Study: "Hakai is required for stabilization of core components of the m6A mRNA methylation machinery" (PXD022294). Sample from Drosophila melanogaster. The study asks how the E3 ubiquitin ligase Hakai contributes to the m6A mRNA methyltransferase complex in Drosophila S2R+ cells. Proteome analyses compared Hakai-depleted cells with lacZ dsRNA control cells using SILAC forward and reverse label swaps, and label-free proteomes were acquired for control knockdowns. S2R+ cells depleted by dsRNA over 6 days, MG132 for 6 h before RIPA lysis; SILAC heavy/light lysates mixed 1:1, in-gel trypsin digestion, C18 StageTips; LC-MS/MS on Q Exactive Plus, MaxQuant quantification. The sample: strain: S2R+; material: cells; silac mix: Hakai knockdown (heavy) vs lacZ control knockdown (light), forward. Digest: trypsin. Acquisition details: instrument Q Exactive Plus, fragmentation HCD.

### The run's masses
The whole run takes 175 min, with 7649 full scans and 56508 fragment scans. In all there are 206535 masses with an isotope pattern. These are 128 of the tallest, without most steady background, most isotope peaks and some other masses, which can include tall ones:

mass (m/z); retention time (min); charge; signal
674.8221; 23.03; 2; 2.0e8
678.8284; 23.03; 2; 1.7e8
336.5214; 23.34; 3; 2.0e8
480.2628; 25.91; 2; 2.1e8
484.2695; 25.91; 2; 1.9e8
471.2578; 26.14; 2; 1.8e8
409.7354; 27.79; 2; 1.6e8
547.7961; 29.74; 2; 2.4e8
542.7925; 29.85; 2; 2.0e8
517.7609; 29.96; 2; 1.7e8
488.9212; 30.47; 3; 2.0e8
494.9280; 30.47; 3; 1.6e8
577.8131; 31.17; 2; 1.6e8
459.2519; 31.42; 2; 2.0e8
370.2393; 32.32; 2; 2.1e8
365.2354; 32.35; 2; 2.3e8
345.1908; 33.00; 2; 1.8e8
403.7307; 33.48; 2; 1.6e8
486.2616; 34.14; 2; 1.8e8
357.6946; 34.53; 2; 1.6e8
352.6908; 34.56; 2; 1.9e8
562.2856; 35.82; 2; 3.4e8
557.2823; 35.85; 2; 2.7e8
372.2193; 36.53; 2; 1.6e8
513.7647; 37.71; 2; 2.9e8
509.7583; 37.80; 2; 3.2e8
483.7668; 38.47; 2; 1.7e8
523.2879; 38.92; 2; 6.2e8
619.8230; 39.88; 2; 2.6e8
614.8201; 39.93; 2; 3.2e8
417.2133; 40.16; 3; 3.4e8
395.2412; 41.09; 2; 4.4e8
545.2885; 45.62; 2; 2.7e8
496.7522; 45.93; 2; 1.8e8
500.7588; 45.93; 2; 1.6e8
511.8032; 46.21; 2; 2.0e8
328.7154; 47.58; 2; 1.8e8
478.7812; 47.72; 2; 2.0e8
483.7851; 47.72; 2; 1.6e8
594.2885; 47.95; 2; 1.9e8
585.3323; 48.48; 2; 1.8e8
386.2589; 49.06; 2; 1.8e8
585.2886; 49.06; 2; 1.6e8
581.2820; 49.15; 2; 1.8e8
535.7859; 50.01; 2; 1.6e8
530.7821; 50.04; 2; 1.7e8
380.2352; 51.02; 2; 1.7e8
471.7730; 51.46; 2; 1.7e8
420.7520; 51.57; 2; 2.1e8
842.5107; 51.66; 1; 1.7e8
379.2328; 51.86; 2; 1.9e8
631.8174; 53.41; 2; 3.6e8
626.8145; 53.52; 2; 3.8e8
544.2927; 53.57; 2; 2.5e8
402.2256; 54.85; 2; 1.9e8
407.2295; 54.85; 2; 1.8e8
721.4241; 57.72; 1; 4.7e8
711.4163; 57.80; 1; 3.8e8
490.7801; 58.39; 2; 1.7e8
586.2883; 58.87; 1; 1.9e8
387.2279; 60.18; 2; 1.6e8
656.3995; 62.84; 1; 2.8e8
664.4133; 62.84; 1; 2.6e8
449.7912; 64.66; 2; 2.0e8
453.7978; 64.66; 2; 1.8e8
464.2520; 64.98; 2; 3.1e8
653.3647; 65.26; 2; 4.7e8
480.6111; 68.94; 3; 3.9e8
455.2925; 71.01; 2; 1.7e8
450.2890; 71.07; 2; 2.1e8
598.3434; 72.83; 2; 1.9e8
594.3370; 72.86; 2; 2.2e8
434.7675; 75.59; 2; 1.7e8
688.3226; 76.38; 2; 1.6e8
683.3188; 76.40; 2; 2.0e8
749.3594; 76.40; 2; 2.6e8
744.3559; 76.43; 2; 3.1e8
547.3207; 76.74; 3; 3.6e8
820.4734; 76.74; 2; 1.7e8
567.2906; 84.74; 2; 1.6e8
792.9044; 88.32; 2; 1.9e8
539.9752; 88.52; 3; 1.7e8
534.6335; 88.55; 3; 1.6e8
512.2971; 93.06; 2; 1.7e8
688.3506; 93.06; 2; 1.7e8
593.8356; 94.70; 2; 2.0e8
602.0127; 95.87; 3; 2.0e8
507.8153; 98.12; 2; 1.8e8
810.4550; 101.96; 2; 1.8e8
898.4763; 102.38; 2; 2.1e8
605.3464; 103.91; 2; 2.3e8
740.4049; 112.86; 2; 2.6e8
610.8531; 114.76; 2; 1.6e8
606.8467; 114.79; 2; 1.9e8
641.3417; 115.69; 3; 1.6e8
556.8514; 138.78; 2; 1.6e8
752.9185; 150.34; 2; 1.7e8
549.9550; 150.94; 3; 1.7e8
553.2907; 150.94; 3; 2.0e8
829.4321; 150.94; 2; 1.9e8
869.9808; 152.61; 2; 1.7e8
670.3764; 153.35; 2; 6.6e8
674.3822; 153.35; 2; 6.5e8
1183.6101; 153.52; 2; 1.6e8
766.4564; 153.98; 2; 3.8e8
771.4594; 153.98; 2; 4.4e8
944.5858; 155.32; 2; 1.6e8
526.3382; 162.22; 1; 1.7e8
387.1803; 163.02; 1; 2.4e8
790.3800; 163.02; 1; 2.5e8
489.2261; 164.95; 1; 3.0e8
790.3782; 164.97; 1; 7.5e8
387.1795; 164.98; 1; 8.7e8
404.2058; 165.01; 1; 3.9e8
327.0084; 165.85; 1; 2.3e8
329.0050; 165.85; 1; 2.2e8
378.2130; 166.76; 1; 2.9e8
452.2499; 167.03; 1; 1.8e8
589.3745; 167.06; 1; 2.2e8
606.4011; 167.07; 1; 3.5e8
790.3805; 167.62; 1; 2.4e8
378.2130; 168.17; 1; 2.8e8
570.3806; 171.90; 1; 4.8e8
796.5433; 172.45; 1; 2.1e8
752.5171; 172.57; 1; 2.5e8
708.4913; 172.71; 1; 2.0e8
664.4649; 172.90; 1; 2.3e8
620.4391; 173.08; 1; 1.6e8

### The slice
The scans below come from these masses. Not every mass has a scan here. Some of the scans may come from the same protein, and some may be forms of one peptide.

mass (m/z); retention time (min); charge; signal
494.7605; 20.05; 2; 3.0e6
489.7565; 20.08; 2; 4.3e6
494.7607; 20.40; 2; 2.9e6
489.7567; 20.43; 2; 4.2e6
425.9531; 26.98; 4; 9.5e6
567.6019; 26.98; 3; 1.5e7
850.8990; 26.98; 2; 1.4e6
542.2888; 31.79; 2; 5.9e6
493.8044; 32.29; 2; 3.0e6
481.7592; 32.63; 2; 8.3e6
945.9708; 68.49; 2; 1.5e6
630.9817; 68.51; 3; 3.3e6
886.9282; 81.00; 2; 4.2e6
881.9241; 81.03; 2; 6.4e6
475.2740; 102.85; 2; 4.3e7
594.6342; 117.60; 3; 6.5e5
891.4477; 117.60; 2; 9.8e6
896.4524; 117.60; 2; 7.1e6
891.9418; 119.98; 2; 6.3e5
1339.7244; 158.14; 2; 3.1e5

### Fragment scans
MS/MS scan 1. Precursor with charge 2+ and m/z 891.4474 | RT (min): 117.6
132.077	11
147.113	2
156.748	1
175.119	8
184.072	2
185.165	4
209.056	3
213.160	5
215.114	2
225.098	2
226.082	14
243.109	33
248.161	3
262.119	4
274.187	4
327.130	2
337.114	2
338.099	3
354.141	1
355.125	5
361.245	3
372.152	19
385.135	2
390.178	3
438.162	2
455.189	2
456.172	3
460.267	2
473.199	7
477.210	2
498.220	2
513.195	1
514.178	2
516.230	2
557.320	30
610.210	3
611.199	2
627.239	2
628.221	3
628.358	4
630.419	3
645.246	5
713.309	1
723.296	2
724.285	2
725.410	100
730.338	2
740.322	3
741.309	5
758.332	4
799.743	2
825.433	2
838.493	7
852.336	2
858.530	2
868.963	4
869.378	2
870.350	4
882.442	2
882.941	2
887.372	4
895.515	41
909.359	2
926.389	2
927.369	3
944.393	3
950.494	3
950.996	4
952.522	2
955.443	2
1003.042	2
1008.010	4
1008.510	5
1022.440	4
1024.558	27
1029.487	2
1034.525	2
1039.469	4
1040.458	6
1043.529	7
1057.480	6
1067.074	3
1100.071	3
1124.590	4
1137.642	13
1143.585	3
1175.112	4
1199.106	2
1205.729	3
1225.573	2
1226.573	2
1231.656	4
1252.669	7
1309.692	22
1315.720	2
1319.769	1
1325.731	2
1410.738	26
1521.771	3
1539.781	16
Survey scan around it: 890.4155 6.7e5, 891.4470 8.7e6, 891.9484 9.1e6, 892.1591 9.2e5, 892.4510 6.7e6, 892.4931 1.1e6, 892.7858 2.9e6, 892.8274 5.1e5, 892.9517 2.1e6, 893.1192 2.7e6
Marked peaks: 725.41 is y(6) | 895.52 is y(8) | 243.11 is b(2) | 557.32 is y(4) | 1024.56 is y(9) | 1410.74 is y(13) | 1309.69 is y(12) | 372.15 is b(3) | 1539.78 is y(14) | 226.08 is b(2)-NH3 | 1137.64 is y(10) | 175.12 is y(1) | 838.49 is y(7) | 473.20 is b(4) | 1252.67 is y(11) | 1040.46 is b(10)-NH3 | 1057.48 is b(10) | 645.25 is b(6) | 355.13 is b(3)-NH3 | 741.31 is b(7)-NH3 | 758.33 is b(7) | 1039.47 is b(10)-H2O | 870.35 is b(8)-NH3 | 274.19 is y(2) | 628.36 is y(5) | 887.37 is b(8) | 456.17 is b(4)-NH3 | 740.32 is b(7)-H2O | 628.22 is b(6)-NH3 | 1521.77 is y(14)-H2O | 944.39 is b(9) | 927.37 is b(9)-NH3 | 882.94 is p-H2O²⁺ iso1 | 627.24 is b(6)-H2O | 455.19 is b(4)-H2O | 882.44 is p-H2O²⁺ | 1226.57 is b(12) iso1 | 1029.49 is a(10) | 225.10 is b(2)-H2O | 1225.57 is b(12) | 926.39 is b(9)-H2O | 460.27 is y(3) | 215.11 is a(2) | 730.34 is a(7) | 513.20 is b(5)-NH3 | 354.14 is b(3)-H2O
Candidate: NQETGDLEGLPAPWVR [firm, 99%]

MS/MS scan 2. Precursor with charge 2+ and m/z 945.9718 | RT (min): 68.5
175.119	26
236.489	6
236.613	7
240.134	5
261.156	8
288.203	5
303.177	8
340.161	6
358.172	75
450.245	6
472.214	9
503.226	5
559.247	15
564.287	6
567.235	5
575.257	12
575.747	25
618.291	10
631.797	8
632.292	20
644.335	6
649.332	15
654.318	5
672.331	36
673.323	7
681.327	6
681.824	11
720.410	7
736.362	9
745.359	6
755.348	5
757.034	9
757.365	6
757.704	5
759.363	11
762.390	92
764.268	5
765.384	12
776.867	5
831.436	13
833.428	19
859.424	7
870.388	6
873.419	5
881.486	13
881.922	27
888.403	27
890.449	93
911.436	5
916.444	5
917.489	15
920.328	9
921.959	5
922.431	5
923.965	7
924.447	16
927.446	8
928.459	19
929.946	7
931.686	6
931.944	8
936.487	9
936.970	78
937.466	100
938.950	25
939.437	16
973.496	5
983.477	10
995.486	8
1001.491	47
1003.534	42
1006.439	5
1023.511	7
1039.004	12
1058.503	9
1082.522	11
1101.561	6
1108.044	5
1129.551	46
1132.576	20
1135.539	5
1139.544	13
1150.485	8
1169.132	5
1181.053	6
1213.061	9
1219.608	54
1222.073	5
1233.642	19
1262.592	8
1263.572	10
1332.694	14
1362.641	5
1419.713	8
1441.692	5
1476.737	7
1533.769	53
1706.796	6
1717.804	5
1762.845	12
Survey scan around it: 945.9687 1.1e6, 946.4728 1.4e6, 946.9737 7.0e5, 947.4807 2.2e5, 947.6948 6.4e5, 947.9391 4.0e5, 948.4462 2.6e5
Marked peaks: 937.47 is p-H2O²⁺ iso1 | 890.45 is y(8) | 762.39 is y(6) | 936.97 is p-H2O²⁺ | 358.17 is b(4) | 1219.61 is y(11) | 1533.77 is y(15) | 1001.49 is b(11) | 1129.55 is b(13) | 1003.53 is y(9) | 672.33 is b(8) | 888.40 is b(10) | 881.92 is y(18)²⁺ | 175.12 is y(1) | 1132.58 is y(10) | 833.43 is y(7) | 559.25 is b(7) | 1332.69 is y(12) | 1762.85 is y(18) | 759.36 is b(9) | 983.48 is b(11)-H2O | 472.21 is b(6) | 1058.50 is b(12) | 1419.71 is y(13) | 303.18 is y(2) | 1476.74 is y(14) | 564.29 is y(4) | 644.34 is a(8) | 745.36 is y(6)-NH3 | 450.25 is y(3) | 340.16 is b(4)-H2O | 870.39 is b(10)-H2O | 1101.56 is a(13) | 873.42 is y(8)-NH3 | 1441.69 is b(16) | 654.32 is b(8)-H2O | 973.50 is a(11)
Candidate: KGGDGGSISEIGAPTNFQR [firm, 99%]

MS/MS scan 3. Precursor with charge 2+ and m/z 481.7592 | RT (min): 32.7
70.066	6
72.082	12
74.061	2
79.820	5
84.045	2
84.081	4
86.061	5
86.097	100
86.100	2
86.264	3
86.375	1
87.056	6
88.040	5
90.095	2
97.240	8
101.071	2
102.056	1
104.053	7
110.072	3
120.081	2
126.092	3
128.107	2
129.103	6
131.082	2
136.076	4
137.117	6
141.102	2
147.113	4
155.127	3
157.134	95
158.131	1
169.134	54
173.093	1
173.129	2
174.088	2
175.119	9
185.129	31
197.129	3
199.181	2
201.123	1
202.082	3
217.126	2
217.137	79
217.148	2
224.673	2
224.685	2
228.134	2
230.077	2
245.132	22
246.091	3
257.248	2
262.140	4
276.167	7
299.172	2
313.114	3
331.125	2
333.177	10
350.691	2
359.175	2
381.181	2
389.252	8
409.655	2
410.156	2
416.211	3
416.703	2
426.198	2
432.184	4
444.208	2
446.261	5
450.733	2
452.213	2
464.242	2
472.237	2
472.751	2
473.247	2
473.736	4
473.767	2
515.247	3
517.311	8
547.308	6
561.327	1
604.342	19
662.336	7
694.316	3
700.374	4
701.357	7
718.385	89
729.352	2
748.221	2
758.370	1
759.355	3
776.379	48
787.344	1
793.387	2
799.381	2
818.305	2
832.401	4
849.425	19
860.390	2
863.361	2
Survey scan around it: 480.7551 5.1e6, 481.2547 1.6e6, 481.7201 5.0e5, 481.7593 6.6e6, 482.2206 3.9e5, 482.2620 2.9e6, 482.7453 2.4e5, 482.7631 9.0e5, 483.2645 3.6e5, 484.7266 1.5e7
Marked peaks: 86.10 is imm(L/I) | 718.39 is y(6) | 217.14 is a(2) | 245.13 is b(2) | 849.43 is y(7) | 604.34 is y(5) | 175.12 is y(1) | 517.31 is y(4) | 389.25 is y(3) | 701.36 is y(6)-NH3 | 276.17 is y(2) | 104.05 is imm(M) | 87.06 is imm(N) | 832.40 is y(7)-NH3 | 700.37 is y(6)-H2O | 246.09 is internal MN | 202.08 is internal NS | 416.21 is y(7)-H2O²⁺ | 101.07 is imm(Q) | 359.18 is b(3) | 350.69 is y(6)-H2O²⁺ | 84.05 is imm(Q-NH3) | 416.70 is y(7)-NH3²⁺ | 473.25 is p-NH3²⁺ | 174.09 is internal NS-CO | 472.75 is p-H2O²⁺ | 74.06 is imm(T)
Candidate: LMNSQITR [firm, 99%]

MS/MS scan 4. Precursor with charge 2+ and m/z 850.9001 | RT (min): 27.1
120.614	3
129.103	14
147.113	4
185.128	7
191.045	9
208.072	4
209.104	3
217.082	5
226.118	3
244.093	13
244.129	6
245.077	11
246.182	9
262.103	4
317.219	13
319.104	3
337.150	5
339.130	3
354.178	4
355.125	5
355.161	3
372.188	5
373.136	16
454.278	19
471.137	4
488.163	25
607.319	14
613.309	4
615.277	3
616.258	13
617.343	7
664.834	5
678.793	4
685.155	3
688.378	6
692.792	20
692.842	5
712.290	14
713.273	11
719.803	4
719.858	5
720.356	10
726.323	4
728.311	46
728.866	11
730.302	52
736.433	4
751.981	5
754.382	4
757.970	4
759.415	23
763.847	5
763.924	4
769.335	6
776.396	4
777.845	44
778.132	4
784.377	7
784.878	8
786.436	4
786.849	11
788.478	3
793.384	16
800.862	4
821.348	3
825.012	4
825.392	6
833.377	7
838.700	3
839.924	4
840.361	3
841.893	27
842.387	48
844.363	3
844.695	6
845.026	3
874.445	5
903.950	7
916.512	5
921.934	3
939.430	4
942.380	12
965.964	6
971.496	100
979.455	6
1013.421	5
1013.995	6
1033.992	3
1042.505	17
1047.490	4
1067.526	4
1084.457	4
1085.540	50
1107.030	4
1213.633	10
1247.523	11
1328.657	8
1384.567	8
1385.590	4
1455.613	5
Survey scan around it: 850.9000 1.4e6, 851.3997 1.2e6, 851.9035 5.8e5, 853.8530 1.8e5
Marked peaks: 971.50 is y(9) | 730.30 is b(6) | 1085.54 is y(10) | 842.39 is p-NH3²⁺ | 728.31 is b(13)²⁺ | 777.85 is b(14)²⁺ | 841.89 is p-H2O²⁺ | 488.16 is b(4) | 759.42 is y(7) | 692.79 is b(12)²⁺ | 454.28 is y(4) | 373.14 is b(3) | 793.38 is y(14)²⁺ | 712.29 is b(6)-H2O | 129.10 is y(1)-H2O | 607.32 is y(11)²⁺ | 616.26 is b(5) | 244.09 is internal QD | 317.22 is y(3) | 942.38 is b(8) | 1247.52 is b(11) | 713.27 is b(6)-NH3 | 728.87 is y(13)²⁺ | 245.08 is b(2) | 720.36 is y(13)-NH3²⁺ | 1213.63 is y(11) | 246.18 is y(2) | 1328.66 is y(12) | 784.88 is y(14)-NH3²⁺ | 1384.57 is b(12) | 617.34 is y(5) | 784.38 is y(14)-H2O²⁺ | 769.34 is b(14)-NH3²⁺ | 244.13 is internal DK | 688.38 is y(6) | 372.19 is internal QDK | 355.13 is b(3)-H2O | 874.45 is y(8) | 1455.61 is b(13) | 664.83 is y(12)²⁺ | 217.08 is a(2) | 1013.42 is b(9) | 719.86 is y(13)-H2O²⁺ | 1084.46 is b(10) | 147.11 is y(1) | 719.80 is b(13)-NH3²⁺ | 1067.53 is y(10)-H2O | 471.14 is b(4)-NH3 | 355.16 is internal PDAA | 209.10 is internal HA
Candidate: DEQDKNPDAAYHAVK [firm, 99%]

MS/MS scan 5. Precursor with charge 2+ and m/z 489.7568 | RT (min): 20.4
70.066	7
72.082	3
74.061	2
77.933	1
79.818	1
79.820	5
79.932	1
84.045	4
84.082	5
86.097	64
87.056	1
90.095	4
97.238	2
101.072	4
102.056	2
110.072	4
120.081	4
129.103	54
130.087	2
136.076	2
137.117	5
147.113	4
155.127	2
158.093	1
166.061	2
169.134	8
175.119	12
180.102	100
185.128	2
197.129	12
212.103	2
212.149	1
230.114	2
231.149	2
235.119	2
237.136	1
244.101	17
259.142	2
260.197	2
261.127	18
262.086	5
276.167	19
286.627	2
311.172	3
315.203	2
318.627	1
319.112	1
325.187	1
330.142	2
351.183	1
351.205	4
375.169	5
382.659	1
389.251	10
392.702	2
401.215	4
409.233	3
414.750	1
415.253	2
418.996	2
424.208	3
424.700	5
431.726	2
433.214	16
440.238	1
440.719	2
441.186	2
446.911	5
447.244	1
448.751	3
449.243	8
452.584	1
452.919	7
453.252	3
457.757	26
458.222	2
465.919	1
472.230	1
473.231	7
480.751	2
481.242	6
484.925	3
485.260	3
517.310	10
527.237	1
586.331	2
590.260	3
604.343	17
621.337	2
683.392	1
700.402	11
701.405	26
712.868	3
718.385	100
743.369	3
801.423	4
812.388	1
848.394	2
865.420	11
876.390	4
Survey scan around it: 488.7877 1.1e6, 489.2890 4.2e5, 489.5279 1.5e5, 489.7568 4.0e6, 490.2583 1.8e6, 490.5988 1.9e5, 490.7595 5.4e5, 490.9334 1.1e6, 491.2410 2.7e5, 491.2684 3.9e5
Relative to scan 3, the neutral mass is about 16.00 Da heavier. The peaks in common include scan 3's y(1), y(2), y(3), y(4), y(5) and y(6). Shifted by that mass: that scan's b(2) to 261.13, b(3) to 375.17, y(7) to 865.42.
Marked peaks: 718.39 is y(6) | 86.10 is imm(L/I) | 457.76 is p-CH4SO²⁺ | 276.17 is y(2) | 261.13 is b(2) | 604.34 is y(5) | 433.21 is y(7)²⁺ | 175.12 is y(1) | 197.13 is b(2)-CH4SO | 865.42 is y(7) | 389.25 is y(3) | 517.31 is y(4) | 481.24 is p-NH3²⁺ | 424.70 is y(7)-NH3²⁺ | 375.17 is b(3) | 262.09 is internal M(+15.99)N | 801.42 is y(7)-CH4SO | 101.07 is imm(Q) | 401.22 is y(7)-CH4SO²⁺ | 84.05 is imm(Q-NH3) | 424.21 is y(7)-H2O²⁺ | 590.26 is b(5) | 311.17 is b(3)-CH4SO | 259.14 is y(2)-NH3 | 74.06 is imm(T) | 848.39 is y(7)-NH3 | 480.75 is p-H2O²⁺ | 330.14 is internal NSQ | 586.33 is y(5)-H2O | 87.06 is imm(N) | 351.18 is y(6)-NH3²⁺ | 158.09 is y(1)-NH3
Candidate: LM(+15.99)NSQITR [firm, 99%]

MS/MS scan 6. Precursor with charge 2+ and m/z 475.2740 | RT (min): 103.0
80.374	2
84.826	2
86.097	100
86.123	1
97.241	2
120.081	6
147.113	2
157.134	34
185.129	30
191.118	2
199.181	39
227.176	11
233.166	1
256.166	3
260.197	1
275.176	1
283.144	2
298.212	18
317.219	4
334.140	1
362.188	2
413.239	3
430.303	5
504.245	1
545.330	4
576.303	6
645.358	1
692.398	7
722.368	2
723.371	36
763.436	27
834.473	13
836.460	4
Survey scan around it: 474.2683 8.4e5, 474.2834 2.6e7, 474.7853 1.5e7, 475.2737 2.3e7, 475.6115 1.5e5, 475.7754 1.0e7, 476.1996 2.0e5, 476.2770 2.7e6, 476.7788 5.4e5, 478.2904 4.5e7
Marked peaks: none made
Candidate: unidentified

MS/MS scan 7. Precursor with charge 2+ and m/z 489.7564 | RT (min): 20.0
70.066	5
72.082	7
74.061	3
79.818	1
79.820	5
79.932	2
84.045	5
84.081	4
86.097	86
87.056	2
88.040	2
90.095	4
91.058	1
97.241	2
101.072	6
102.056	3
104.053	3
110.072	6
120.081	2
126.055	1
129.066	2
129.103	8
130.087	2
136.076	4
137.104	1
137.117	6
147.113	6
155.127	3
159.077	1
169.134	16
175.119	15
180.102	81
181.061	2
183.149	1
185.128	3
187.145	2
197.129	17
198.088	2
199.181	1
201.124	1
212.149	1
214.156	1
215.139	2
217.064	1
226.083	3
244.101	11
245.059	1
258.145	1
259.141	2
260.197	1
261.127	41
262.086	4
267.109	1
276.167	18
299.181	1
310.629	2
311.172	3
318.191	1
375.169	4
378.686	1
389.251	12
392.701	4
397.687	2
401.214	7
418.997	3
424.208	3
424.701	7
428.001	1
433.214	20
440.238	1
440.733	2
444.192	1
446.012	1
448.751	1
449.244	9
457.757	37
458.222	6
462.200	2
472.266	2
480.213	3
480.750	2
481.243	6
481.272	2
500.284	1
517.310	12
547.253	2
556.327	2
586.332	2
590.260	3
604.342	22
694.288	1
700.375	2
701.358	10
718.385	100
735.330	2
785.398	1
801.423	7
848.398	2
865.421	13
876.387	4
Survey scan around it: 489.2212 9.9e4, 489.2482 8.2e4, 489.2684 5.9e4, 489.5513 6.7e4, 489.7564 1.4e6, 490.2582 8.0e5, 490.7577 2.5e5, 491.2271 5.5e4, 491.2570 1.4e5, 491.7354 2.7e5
Same precursor as scan 5 and at about the same time. Shared peaks include that scan's y(1), y(2), y(3), y(4), y(5), y(6), y(7) and y(7)²⁺.
Marked peaks: 718.39 is y(6) | 86.10 is imm(L/I) | 261.13 is b(2) | 457.76 is p-CH4SO²⁺ | 604.34 is y(5) | 433.21 is y(7)²⁺ | 276.17 is y(2) | 197.13 is b(2)-CH4SO | 175.12 is y(1) | 865.42 is y(7) | 517.31 is y(4) | 389.25 is y(3) | 701.36 is y(6)-NH3 | 401.21 is y(7)-CH4SO²⁺ | 801.42 is y(7)-CH4SO | 424.70 is y(7)-NH3²⁺ | 101.07 is imm(Q) | 481.24 is p-NH3²⁺ | 84.05 is imm(Q-NH3) | 262.09 is internal M(+15.99)N | 375.17 is b(3) | 424.21 is y(7)-H2O²⁺ | 311.17 is b(3)-CH4SO | 104.05 is imm(M) | 74.06 is imm(T) | 590.26 is b(5) | 700.38 is y(6)-H2O | 480.75 is p-H2O²⁺ | 462.20 is b(4) | 848.40 is y(7)-NH3 | 87.06 is imm(N) | 586.33 is y(5)-H2O | 215.14 is internal IT | 187.15 is internal IT-CO | 259.14 is y(2)-NH3 | 444.19 is b(4)-H2O | 500.28 is y(4)-NH3
Candidate: LM(+15.99)NSQITR [firm, 99%]

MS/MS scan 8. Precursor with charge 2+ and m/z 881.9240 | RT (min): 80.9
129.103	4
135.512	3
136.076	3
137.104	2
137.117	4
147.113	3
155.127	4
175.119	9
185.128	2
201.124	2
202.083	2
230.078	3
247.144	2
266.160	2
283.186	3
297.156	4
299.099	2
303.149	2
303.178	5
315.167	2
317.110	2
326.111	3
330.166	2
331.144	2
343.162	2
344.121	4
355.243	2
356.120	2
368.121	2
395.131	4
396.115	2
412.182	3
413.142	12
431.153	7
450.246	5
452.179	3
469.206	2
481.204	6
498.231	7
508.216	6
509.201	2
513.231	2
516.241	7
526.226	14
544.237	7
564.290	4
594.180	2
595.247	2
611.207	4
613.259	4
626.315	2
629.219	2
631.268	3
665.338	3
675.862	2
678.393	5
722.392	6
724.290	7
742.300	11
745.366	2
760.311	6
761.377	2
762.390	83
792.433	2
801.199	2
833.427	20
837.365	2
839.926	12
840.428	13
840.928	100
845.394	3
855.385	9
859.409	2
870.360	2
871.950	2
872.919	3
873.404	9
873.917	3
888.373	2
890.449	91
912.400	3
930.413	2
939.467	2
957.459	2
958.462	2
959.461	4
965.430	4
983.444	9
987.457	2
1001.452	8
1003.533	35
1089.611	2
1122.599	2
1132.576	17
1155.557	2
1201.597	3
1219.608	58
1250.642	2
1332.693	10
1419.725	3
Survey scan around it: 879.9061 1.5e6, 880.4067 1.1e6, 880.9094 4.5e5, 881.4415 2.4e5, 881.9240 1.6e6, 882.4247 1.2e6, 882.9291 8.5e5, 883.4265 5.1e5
Against scan 2, the neutral mass is about 128.10 Da lighter. Shared peaks include scan 2's y(6), y(7), y(8), y(9), y(10), y(11), y(12) and y(13). Moved by the same mass: that scan's b(4) to 230.08 (b(3) here), b(6) to 344.12 (b(5) here), b(7) to 431.15 (b(6) here), b(8) to 544.24 (b(7) here), b(9) to 631.27 (b(8) here).
Marked peaks: 890.45 is y(8) | 762.39 is y(6) | 1219.61 is y(11) | 1003.53 is y(9) | 833.43 is y(7) | 1132.58 is y(10) | 526.23 is b(7)-H2O | 413.14 is b(6)-H2O | 742.30 is b(9)-H2O | 1332.69 is y(12) | 873.40 is b(10) | 855.39 is b(10)-H2O | 175.12 is y(1) | 983.44 is b(12)-H2O | 1001.45 is b(12) | 516.24 is a(7) | 544.24 is b(7) | 431.15 is b(6) | 760.31 is b(9) | 303.18 is y(2) | 450.25 is y(3) | 564.29 is y(4) | 344.12 is b(5) | 613.26 is b(8)-H2O | 631.27 is b(8) | 1201.60 is y(11)-H2O | 230.08 is b(3) | 872.92 is p-H2O²⁺ | 1419.73 is y(13) | 326.11 is b(5)-H2O | 912.40 is b(11)-H2O | 665.34 is y(5) | 315.17 is internal GGSI | 317.11 is internal DGGS | 201.12 is internal SI | 930.41 is b(11) | 745.37 is y(6)-NH3 | 202.08 is a(3) | 330.17 is internal ISE
Candidate: GGDGGSISEIGAPTNFQR [firm, 99%]

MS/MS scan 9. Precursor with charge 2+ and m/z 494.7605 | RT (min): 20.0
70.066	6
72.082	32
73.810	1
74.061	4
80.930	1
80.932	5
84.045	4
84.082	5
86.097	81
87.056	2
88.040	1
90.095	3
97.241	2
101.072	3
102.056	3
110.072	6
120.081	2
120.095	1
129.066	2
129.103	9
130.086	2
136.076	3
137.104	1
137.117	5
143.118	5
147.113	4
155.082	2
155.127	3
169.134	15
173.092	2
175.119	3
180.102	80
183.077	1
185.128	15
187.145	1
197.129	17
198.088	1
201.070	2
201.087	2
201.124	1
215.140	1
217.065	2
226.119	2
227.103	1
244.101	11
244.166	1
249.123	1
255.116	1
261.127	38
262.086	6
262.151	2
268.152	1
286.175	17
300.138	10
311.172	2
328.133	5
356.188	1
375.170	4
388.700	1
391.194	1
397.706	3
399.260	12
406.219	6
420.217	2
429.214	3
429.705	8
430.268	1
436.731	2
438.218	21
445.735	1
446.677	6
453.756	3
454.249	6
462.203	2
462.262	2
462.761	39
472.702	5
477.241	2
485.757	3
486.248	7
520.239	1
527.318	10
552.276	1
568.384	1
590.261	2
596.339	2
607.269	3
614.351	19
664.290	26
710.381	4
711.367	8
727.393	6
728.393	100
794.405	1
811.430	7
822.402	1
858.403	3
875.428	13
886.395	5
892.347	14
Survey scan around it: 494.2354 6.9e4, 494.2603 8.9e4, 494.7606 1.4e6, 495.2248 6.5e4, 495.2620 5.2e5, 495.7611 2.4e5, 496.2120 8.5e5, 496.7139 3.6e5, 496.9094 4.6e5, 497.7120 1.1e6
Relative to scan 5, this peptide measures about 10.01 Da heavier. Recurring here: scan 5's b(2), b(3) and b(5). Moved by the same mass: that scan's y(1) to 185.13, y(2) to 286.18, y(3) to 399.26, y(4) to 527.32, y(5) to 614.35.
Marked peaks: 728.39 is y(6) | 86.10 is imm(L/I) | 462.76 is p-CH4SO²⁺ | 261.13 is b(2) | 438.22 is y(7)²⁺ | 614.35 is y(5) | 197.13 is b(2)-CH4SO | 286.18 is y(2) | 185.13 is y(1) | 875.43 is y(7) | 399.26 is y(3) | 527.32 is y(4) | 711.37 is y(6)-NH3 | 429.71 is y(7)-NH3²⁺ | 486.25 is p-NH3²⁺ | 811.43 is y(7)-CH4SO | 406.22 is y(7)-CH4SO²⁺ | 262.09 is internal M(+15.99)N | 375.17 is b(3) | 74.06 is imm(T) | 84.05 is imm(Q-NH3) | 710.38 is y(6)-H2O | 485.76 is p-H2O²⁺ | 429.21 is y(7)-H2O²⁺ | 101.07 is imm(Q) | 858.40 is y(7)-NH3 | 311.17 is b(3)-CH4SO | 590.26 is b(5) | 596.34 is y(5)-H2O | 462.20 is b(4) | 87.06 is imm(N) | 215.14 is internal IT | 187.15 is internal IT-CO | 356.19 is y(6)-NH3²⁺
Candidate: LM(+15.99)NSQITR(+10.01) [firm, 99%]

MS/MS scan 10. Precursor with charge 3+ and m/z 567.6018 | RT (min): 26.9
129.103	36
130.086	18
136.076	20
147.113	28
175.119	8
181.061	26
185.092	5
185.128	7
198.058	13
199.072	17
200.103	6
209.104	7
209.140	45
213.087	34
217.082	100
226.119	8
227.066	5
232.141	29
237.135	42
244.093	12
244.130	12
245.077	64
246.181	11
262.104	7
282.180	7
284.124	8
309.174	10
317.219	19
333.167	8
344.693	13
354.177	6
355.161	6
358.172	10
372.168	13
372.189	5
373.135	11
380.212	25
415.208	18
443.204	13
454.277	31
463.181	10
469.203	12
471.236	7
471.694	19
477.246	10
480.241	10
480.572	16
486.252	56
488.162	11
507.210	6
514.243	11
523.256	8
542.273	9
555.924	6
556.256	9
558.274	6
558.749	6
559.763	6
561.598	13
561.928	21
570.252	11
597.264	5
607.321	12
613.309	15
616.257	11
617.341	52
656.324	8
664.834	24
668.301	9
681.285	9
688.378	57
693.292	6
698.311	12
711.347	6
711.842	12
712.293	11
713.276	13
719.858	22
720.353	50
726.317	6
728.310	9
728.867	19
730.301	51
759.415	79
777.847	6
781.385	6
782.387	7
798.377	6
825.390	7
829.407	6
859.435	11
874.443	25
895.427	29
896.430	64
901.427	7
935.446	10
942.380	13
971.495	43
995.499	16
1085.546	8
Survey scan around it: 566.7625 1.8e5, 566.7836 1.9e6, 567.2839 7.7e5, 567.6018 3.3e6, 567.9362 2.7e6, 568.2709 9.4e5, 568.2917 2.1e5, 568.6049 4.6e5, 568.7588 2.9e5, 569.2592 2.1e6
The same neutral mass as scan 4, at another charge and at about the same time. The peaks in common include scan 4's y(6), y(7), y(8), y(9), y(10), y(11)²⁺, y(12)²⁺ and y(13)²⁺.
Marked peaks: 217.08 is a(2) | 759.42 is y(7) | 245.08 is b(2) | 688.38 is y(6) | 486.25 is y(9)²⁺ | 617.34 is y(5) | 730.30 is b(6) | 720.35 is y(13)-NH3²⁺ | 971.50 is y(9) | 129.10 is y(1)-H2O | 213.09 is internal PD | 454.28 is y(4) | 147.11 is y(1) | 380.21 is y(7)²⁺ | 874.44 is y(8) | 664.83 is y(12)²⁺ | 719.86 is y(13)-H2O²⁺ | 561.93 is p-NH3³⁺ | 136.08 is imm(Y) | 317.22 is y(3) | 728.87 is y(13)²⁺ | 471.69 is b(8)²⁺ | 130.09 is y(1)-NH3 | 561.60 is p-H2O³⁺ | 443.20 is internal AAYH | 942.38 is b(8) | 344.69 is y(6)²⁺ | 713.28 is b(6)-NH3 | 372.17 is internal AYH | 244.09 is internal QD | 607.32 is y(11)²⁺ | 244.13 is internal DK | 373.14 is b(3) | 488.16 is b(4) | 246.18 is y(2) | 616.26 is b(5) | 712.29 is b(6)-H2O | 358.17 is internal DKN | 309.17 is y(5)²⁺ | 477.25 is y(9)-H2O²⁺ | 463.18 is b(8)-NH3²⁺ | 728.31 is b(13)²⁺ | 284.12 is internal PDA | 656.32 is y(12)-NH3²⁺ | 1085.55 is y(10) | 209.10 is internal HA | 471.24 is internal YHAV | 355.16 is internal PDAA | 507.21 is b(9)²⁺ | 777.85 is b(14)²⁺ | 227.07 is b(2)-H2O | 185.09 is internal PD-CO | 372.19 is internal QDK
Candidate: DEQDKNPDAAYHAVK [firm, 99%]

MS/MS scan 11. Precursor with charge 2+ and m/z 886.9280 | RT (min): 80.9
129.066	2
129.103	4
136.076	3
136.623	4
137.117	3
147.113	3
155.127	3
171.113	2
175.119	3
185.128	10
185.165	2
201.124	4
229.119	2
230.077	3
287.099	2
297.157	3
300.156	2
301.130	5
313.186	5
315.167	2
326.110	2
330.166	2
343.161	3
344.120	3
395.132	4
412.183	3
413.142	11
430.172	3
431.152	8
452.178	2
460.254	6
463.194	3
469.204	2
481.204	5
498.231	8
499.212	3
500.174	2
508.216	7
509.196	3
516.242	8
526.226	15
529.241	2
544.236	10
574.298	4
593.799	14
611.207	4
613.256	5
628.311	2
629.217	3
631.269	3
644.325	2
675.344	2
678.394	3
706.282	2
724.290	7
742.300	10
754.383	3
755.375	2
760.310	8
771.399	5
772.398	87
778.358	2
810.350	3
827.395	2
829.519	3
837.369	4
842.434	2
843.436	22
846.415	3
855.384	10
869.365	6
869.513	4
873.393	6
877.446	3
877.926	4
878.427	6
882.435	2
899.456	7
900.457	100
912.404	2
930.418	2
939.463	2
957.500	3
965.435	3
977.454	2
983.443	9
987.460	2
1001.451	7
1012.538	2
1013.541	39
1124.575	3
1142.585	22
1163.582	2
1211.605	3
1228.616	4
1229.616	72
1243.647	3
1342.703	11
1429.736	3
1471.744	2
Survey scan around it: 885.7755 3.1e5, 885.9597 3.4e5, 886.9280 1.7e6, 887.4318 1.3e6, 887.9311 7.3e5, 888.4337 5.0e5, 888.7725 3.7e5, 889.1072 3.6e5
Against scan 8, this peptide measures about 10.01 Da heavier. The peaks in common include that scan's b(5), b(6), b(7), b(8), b(9), b(10), b(11) and b(12). Shifted by that mass: scan 8's y(1) to 185.13, y(2) to 313.19, y(3) to 460.25, y(4) to 574.30, y(5) to 675.34.
Marked peaks: 900.46 is y(8) | 772.40 is y(6) | 1229.62 is y(11) | 1013.54 is y(9) | 1142.59 is y(10) | 843.44 is y(7) | 526.23 is b(7)-H2O | 1342.70 is y(12) | 413.14 is b(6)-H2O | 185.13 is y(1) | 855.38 is b(10)-H2O | 544.24 is b(7) | 742.30 is b(9)-H2O | 983.44 is b(12)-H2O | 431.15 is b(6) | 760.31 is b(9) | 516.24 is a(7) | 1001.45 is b(12) | 873.39 is b(10) | 460.25 is y(3) | 878.43 is p-H2O²⁺ iso1 | 313.19 is y(2) | 613.26 is b(8)-H2O | 574.30 is y(4) | 877.93 is p-H2O²⁺ | 201.12 is internal SI | 344.12 is b(5) | 754.38 is y(6)-H2O | 1211.61 is y(11)-H2O | 1429.74 is y(13) | 230.08 is b(3) | 1124.58 is y(10)-H2O | 631.27 is b(8) | 129.07 is internal GA | 675.34 is y(5) | 315.17 is internal GGSI | 912.40 is b(11)-H2O | 287.10 is b(4) | 755.38 is y(6)-NH3 | 300.16 is internal EIG | 930.42 is b(11) | 171.11 is internal IG | 326.11 is b(5)-H2O | 330.17 is internal ISE
Candidate: GGDGGSISEIGAPTNFQR(+10.01) [firm, 99%]

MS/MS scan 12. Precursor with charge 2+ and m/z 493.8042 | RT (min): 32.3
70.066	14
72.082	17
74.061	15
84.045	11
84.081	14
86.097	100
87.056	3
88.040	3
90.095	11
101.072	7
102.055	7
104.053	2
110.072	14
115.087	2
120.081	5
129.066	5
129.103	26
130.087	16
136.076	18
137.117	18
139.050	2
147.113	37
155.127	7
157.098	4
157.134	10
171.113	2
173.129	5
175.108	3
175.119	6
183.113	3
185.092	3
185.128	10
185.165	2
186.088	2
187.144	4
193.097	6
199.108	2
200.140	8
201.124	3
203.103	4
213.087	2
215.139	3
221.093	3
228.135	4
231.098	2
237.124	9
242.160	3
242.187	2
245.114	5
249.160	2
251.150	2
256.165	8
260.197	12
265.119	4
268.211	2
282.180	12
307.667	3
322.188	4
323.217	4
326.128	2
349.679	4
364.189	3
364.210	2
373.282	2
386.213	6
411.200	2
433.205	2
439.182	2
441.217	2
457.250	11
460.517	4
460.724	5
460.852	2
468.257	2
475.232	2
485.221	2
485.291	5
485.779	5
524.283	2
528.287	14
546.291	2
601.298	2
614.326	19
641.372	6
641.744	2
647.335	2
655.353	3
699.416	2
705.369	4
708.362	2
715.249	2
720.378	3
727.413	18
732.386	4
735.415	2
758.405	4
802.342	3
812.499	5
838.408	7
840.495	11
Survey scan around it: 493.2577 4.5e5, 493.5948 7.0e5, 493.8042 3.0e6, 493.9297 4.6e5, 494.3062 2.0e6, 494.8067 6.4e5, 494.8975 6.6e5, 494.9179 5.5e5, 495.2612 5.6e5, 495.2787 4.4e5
Marked peaks: 86.10 is imm(L/I) | 147.11 is y(1) | 129.10 is y(1)-H2O | 614.33 is b(5) | 727.41 is b(6) | 130.09 is y(1)-NH3 | 84.08 is imm(K-NH3) | 260.20 is y(2) | 840.50 is b(7) | 84.05 is imm(E-H2O) | 101.07 is imm(Q) | 102.06 is imm(E) | 812.50 is a(7) | 307.67 is b(5)²⁺ | 242.19 is y(2)-H2O | 699.42 is a(6) | 364.21 is b(6)²⁺ | 373.28 is y(3) | 468.26 is b(4)-NH3
Candidate: RLSQEIIK [tentative, 60%]

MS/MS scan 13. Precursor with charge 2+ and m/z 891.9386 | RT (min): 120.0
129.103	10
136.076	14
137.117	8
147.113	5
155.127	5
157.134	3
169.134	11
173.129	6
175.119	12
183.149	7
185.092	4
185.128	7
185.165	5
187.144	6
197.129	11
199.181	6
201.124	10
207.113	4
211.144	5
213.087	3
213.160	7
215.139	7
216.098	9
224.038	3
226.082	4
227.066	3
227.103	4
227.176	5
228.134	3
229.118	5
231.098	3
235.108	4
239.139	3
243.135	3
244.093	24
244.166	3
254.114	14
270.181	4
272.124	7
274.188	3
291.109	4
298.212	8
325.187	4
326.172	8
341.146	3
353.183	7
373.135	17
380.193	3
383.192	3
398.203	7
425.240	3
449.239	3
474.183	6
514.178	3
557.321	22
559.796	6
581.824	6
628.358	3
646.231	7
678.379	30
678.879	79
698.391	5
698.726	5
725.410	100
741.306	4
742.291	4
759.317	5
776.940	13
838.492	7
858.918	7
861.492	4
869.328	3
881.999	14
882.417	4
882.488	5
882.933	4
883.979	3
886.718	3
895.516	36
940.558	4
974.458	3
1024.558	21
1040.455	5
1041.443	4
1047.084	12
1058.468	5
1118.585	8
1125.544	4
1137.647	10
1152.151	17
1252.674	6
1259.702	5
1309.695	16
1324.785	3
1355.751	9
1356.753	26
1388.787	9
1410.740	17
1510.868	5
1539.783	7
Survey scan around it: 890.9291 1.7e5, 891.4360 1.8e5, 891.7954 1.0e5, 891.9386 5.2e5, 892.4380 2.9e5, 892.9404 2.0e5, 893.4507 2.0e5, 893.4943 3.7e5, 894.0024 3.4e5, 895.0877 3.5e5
Against scan 1, this peptide measures about 0.98 Da heavier. Shared peaks include scan 1's y(7), y(8), y(9), y(10), y(11), y(12), y(13) and y(14). Moved by the same mass: scan 1's b(2) to 244.09, b(3) to 373.14, b(4) to 474.18, b(6) to 646.23, b(7) to 759.32.
Marked peaks: 725.41 is y(6) | 895.52 is y(8) | 244.09 is b(2) | 557.32 is y(4) | 1024.56 is y(9) | 1410.74 is y(13) | 373.14 is b(3) | 1309.70 is y(12) | 175.12 is y(1) | 1137.65 is y(10) | 216.10 is a(2) | 838.49 is y(7) | 1539.78 is y(14) | 646.23 is b(6) | 1252.67 is y(11) | 474.18 is b(4) | 759.32 is b(7) | 1040.46 is b(10)-H2O | 1058.47 is b(10) | 742.29 is b(7)-NH3 | 1041.44 is b(10)-NH3 | 882.93 is p-H2O²⁺ | 741.31 is b(7)-H2O | 226.08 is b(2)-H2O | 628.36 is y(5) | 514.18 is b(5)-NH3 | 227.07 is b(2)-NH3 | 274.19 is y(2)
Candidate: NQ(+0.98)ETGDLEGLPAPWVR [fair, 75%]; alternatively N(+0.98)QETGDLEGLPAPWVR [speculative, 25%]
Too few site-determining ions to place the modification firmly.

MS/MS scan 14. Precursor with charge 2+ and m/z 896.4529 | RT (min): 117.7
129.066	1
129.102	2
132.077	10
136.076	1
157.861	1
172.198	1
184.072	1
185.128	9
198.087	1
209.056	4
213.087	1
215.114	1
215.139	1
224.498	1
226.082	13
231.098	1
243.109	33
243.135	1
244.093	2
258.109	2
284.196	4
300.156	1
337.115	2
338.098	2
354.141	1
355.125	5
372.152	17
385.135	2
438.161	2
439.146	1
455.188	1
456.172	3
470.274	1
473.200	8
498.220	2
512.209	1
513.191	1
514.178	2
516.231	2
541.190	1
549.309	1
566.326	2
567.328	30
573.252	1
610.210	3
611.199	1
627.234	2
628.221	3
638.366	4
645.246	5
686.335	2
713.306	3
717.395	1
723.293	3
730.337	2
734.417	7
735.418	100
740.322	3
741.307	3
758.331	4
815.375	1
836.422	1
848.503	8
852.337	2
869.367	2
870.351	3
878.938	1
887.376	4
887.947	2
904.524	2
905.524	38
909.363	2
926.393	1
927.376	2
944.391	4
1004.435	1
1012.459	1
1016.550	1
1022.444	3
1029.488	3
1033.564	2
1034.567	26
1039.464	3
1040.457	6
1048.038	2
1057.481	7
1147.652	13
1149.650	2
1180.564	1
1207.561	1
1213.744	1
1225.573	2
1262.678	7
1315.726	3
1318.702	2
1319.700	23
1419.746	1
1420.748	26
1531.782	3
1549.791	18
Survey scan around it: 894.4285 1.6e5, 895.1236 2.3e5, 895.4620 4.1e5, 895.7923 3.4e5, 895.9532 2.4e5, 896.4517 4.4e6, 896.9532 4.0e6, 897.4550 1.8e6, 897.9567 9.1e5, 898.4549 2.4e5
Relative to scan 1, this peptide measures about 10.01 Da heavier. Recurring here: scan 1's b(3), b(4), b(6), b(7), b(8), b(9), b(10) and b(12). Shifted by that mass: that scan's y(1) to 185.13, y(2) to 284.20, y(3) to 470.27, y(4) to 567.33, y(5) to 638.37.
Marked peaks: 735.42 is y(6) | 905.52 is y(8) | 243.11 is b(2) | 567.33 is y(4) | 1034.57 is y(9) | 1420.75 is y(13) | 1319.70 is y(12) | 1549.79 is y(14) | 372.15 is b(3) | 1147.65 is y(10) | 226.08 is b(2)-NH3 | 185.13 is y(1) | 473.20 is b(4) | 848.50 is y(7) | 1262.68 is y(11) | 1057.48 is b(10) | 1040.46 is b(10)-NH3 | 355.13 is b(3)-NH3 | 645.25 is b(6) | 638.37 is y(5) | 284.20 is y(2) | 887.38 is b(8) | 758.33 is b(7) | 944.39 is b(9) | 628.22 is b(6)-NH3 | 1531.78 is y(14)-H2O | 1039.46 is b(10)-H2O | 741.31 is b(7)-NH3 | 740.32 is b(7)-H2O | 456.17 is b(4)-NH3 | 870.35 is b(8)-NH3 | 1029.49 is a(10) | 1225.57 is b(12) | 869.37 is b(8)-H2O | 927.38 is b(9)-NH3 | 730.34 is a(7) | 258.11 is internal QE | 627.23 is b(6)-H2O | 215.11 is a(2) | 512.21 is b(5)-H2O | 470.27 is y(3) | 1016.55 is y(9)-H2O | 455.19 is b(4)-H2O | 926.39 is b(9)-H2O | 300.16 is internal LEG | 231.10 is internal ET | 513.19 is b(5)-NH3 | 213.09 is internal ET-H2O | 243.14 is internal LE | 215.14 is internal LE-CO | 1207.56 is b(12)-H2O | 354.14 is b(3)-H2O
Candidate: NQETGDLEGLPAPWVR(+10.01) [firm, 99%]

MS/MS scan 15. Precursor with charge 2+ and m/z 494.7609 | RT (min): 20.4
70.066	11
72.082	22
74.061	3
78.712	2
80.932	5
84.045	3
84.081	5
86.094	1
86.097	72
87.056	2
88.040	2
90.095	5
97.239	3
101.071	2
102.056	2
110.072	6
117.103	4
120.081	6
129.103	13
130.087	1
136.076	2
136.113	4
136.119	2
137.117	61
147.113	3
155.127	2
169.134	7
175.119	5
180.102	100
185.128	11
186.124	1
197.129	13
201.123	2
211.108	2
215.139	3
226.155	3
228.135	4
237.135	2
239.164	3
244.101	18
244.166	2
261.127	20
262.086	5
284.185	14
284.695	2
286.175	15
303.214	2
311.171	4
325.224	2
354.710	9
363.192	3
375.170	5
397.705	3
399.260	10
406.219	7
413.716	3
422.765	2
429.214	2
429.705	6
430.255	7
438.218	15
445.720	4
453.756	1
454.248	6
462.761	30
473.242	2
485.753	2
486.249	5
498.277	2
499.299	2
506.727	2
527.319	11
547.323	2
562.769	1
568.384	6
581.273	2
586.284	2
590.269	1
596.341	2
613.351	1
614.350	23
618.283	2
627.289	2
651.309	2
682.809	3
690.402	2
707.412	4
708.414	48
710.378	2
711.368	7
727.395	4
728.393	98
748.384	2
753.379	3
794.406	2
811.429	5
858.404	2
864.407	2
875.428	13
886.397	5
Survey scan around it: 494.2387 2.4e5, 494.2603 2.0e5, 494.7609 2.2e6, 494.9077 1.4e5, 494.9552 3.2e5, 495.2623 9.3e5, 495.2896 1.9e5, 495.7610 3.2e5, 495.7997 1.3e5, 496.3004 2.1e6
The same precursor as scan 9 and at about the same time. Shared peaks include scan 9's y(1), y(2), y(3), y(4), y(5), y(6), y(7) and y(7)²⁺.
Marked peaks: 728.39 is y(6) | 86.10 is imm(L/I) | 462.76 is p-CH4SO²⁺ | 614.35 is y(5) | 261.13 is b(2) | 286.18 is y(2) | 438.22 is y(7)²⁺ | 875.43 is y(7) | 197.13 is b(2)-CH4SO | 185.13 is y(1) | 527.32 is y(4) | 399.26 is y(3) | 406.22 is y(7)-CH4SO²⁺ | 711.37 is y(6)-NH3 | 429.71 is y(7)-NH3²⁺ | 486.25 is p-NH3²⁺ | 811.43 is y(7)-CH4SO | 375.17 is b(3) | 311.17 is b(3)-CH4SO | 74.06 is imm(T) | 84.05 is imm(Q-NH3) | 485.75 is p-H2O²⁺ | 101.07 is imm(Q) | 596.34 is y(5)-H2O | 710.38 is y(6)-H2O | 858.40 is y(7)-NH3 | 429.21 is y(7)-H2O²⁺ | 87.06 is imm(N)
Candidate: LM(+15.99)NSQITR(+10.01) [firm, 99%]

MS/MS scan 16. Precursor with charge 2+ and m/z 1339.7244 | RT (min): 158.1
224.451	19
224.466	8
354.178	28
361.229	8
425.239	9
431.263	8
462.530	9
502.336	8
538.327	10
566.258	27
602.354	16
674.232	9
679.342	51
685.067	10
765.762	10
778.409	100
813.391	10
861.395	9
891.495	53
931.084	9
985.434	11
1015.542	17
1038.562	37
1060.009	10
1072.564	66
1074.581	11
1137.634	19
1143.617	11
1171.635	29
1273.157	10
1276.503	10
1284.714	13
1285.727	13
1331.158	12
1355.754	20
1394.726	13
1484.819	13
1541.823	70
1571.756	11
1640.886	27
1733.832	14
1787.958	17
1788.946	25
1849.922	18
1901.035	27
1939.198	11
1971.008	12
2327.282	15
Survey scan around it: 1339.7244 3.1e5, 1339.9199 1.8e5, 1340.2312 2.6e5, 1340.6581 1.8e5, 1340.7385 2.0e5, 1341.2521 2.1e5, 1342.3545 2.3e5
Marked peaks: none made
Candidate: unassigned

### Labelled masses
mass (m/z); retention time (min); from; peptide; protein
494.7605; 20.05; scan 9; LM(+15.99)NSQITR(+10.01); Pak3
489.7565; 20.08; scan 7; LM(+15.99)NSQITR; Pak3
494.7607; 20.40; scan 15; LM(+15.99)NSQITR(+10.01); Pak3
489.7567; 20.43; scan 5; LM(+15.99)NSQITR; Pak3
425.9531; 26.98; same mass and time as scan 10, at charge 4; DEQDKNPDAAYHAVK; Pak3
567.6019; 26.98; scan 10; DEQDKNPDAAYHAVK; Pak3
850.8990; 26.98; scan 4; DEQDKNPDAAYHAVK; Pak3
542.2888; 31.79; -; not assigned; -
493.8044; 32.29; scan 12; RLSQEIIK (uncertain); -
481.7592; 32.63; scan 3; LMNSQITR; Pak3
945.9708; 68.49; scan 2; KGGDGGSISEIGAPTNFQR; Pak3
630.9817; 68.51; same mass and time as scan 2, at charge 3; KGGDGGSISEIGAPTNFQR; Pak3
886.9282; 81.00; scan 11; GGDGGSISEIGAPTNFQR(+10.01); Pak3
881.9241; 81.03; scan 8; GGDGGSISEIGAPTNFQR; Pak3
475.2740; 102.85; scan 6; not assigned; -
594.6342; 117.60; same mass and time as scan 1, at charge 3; NQETGDLEGLPAPWVR; Pak3
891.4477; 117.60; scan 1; NQETGDLEGLPAPWVR; Pak3
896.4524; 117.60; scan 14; NQETGDLEGLPAPWVR(+10.01); Pak3
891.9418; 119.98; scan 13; NQ(+0.98)ETGDLEGLPAPWVR (site uncertain); Pak3
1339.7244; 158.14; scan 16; not assigned; -

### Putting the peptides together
- Scans 1, 2, 3, 4, 5, 7, 8, 9, 10, 11, 13, 14 and 15: 5 peptides of non-specific serine/threonine protein kinase (Pak3, A0A0B4KGS4). These scans cover residues 10-28 and 35-73 of its 583 residues.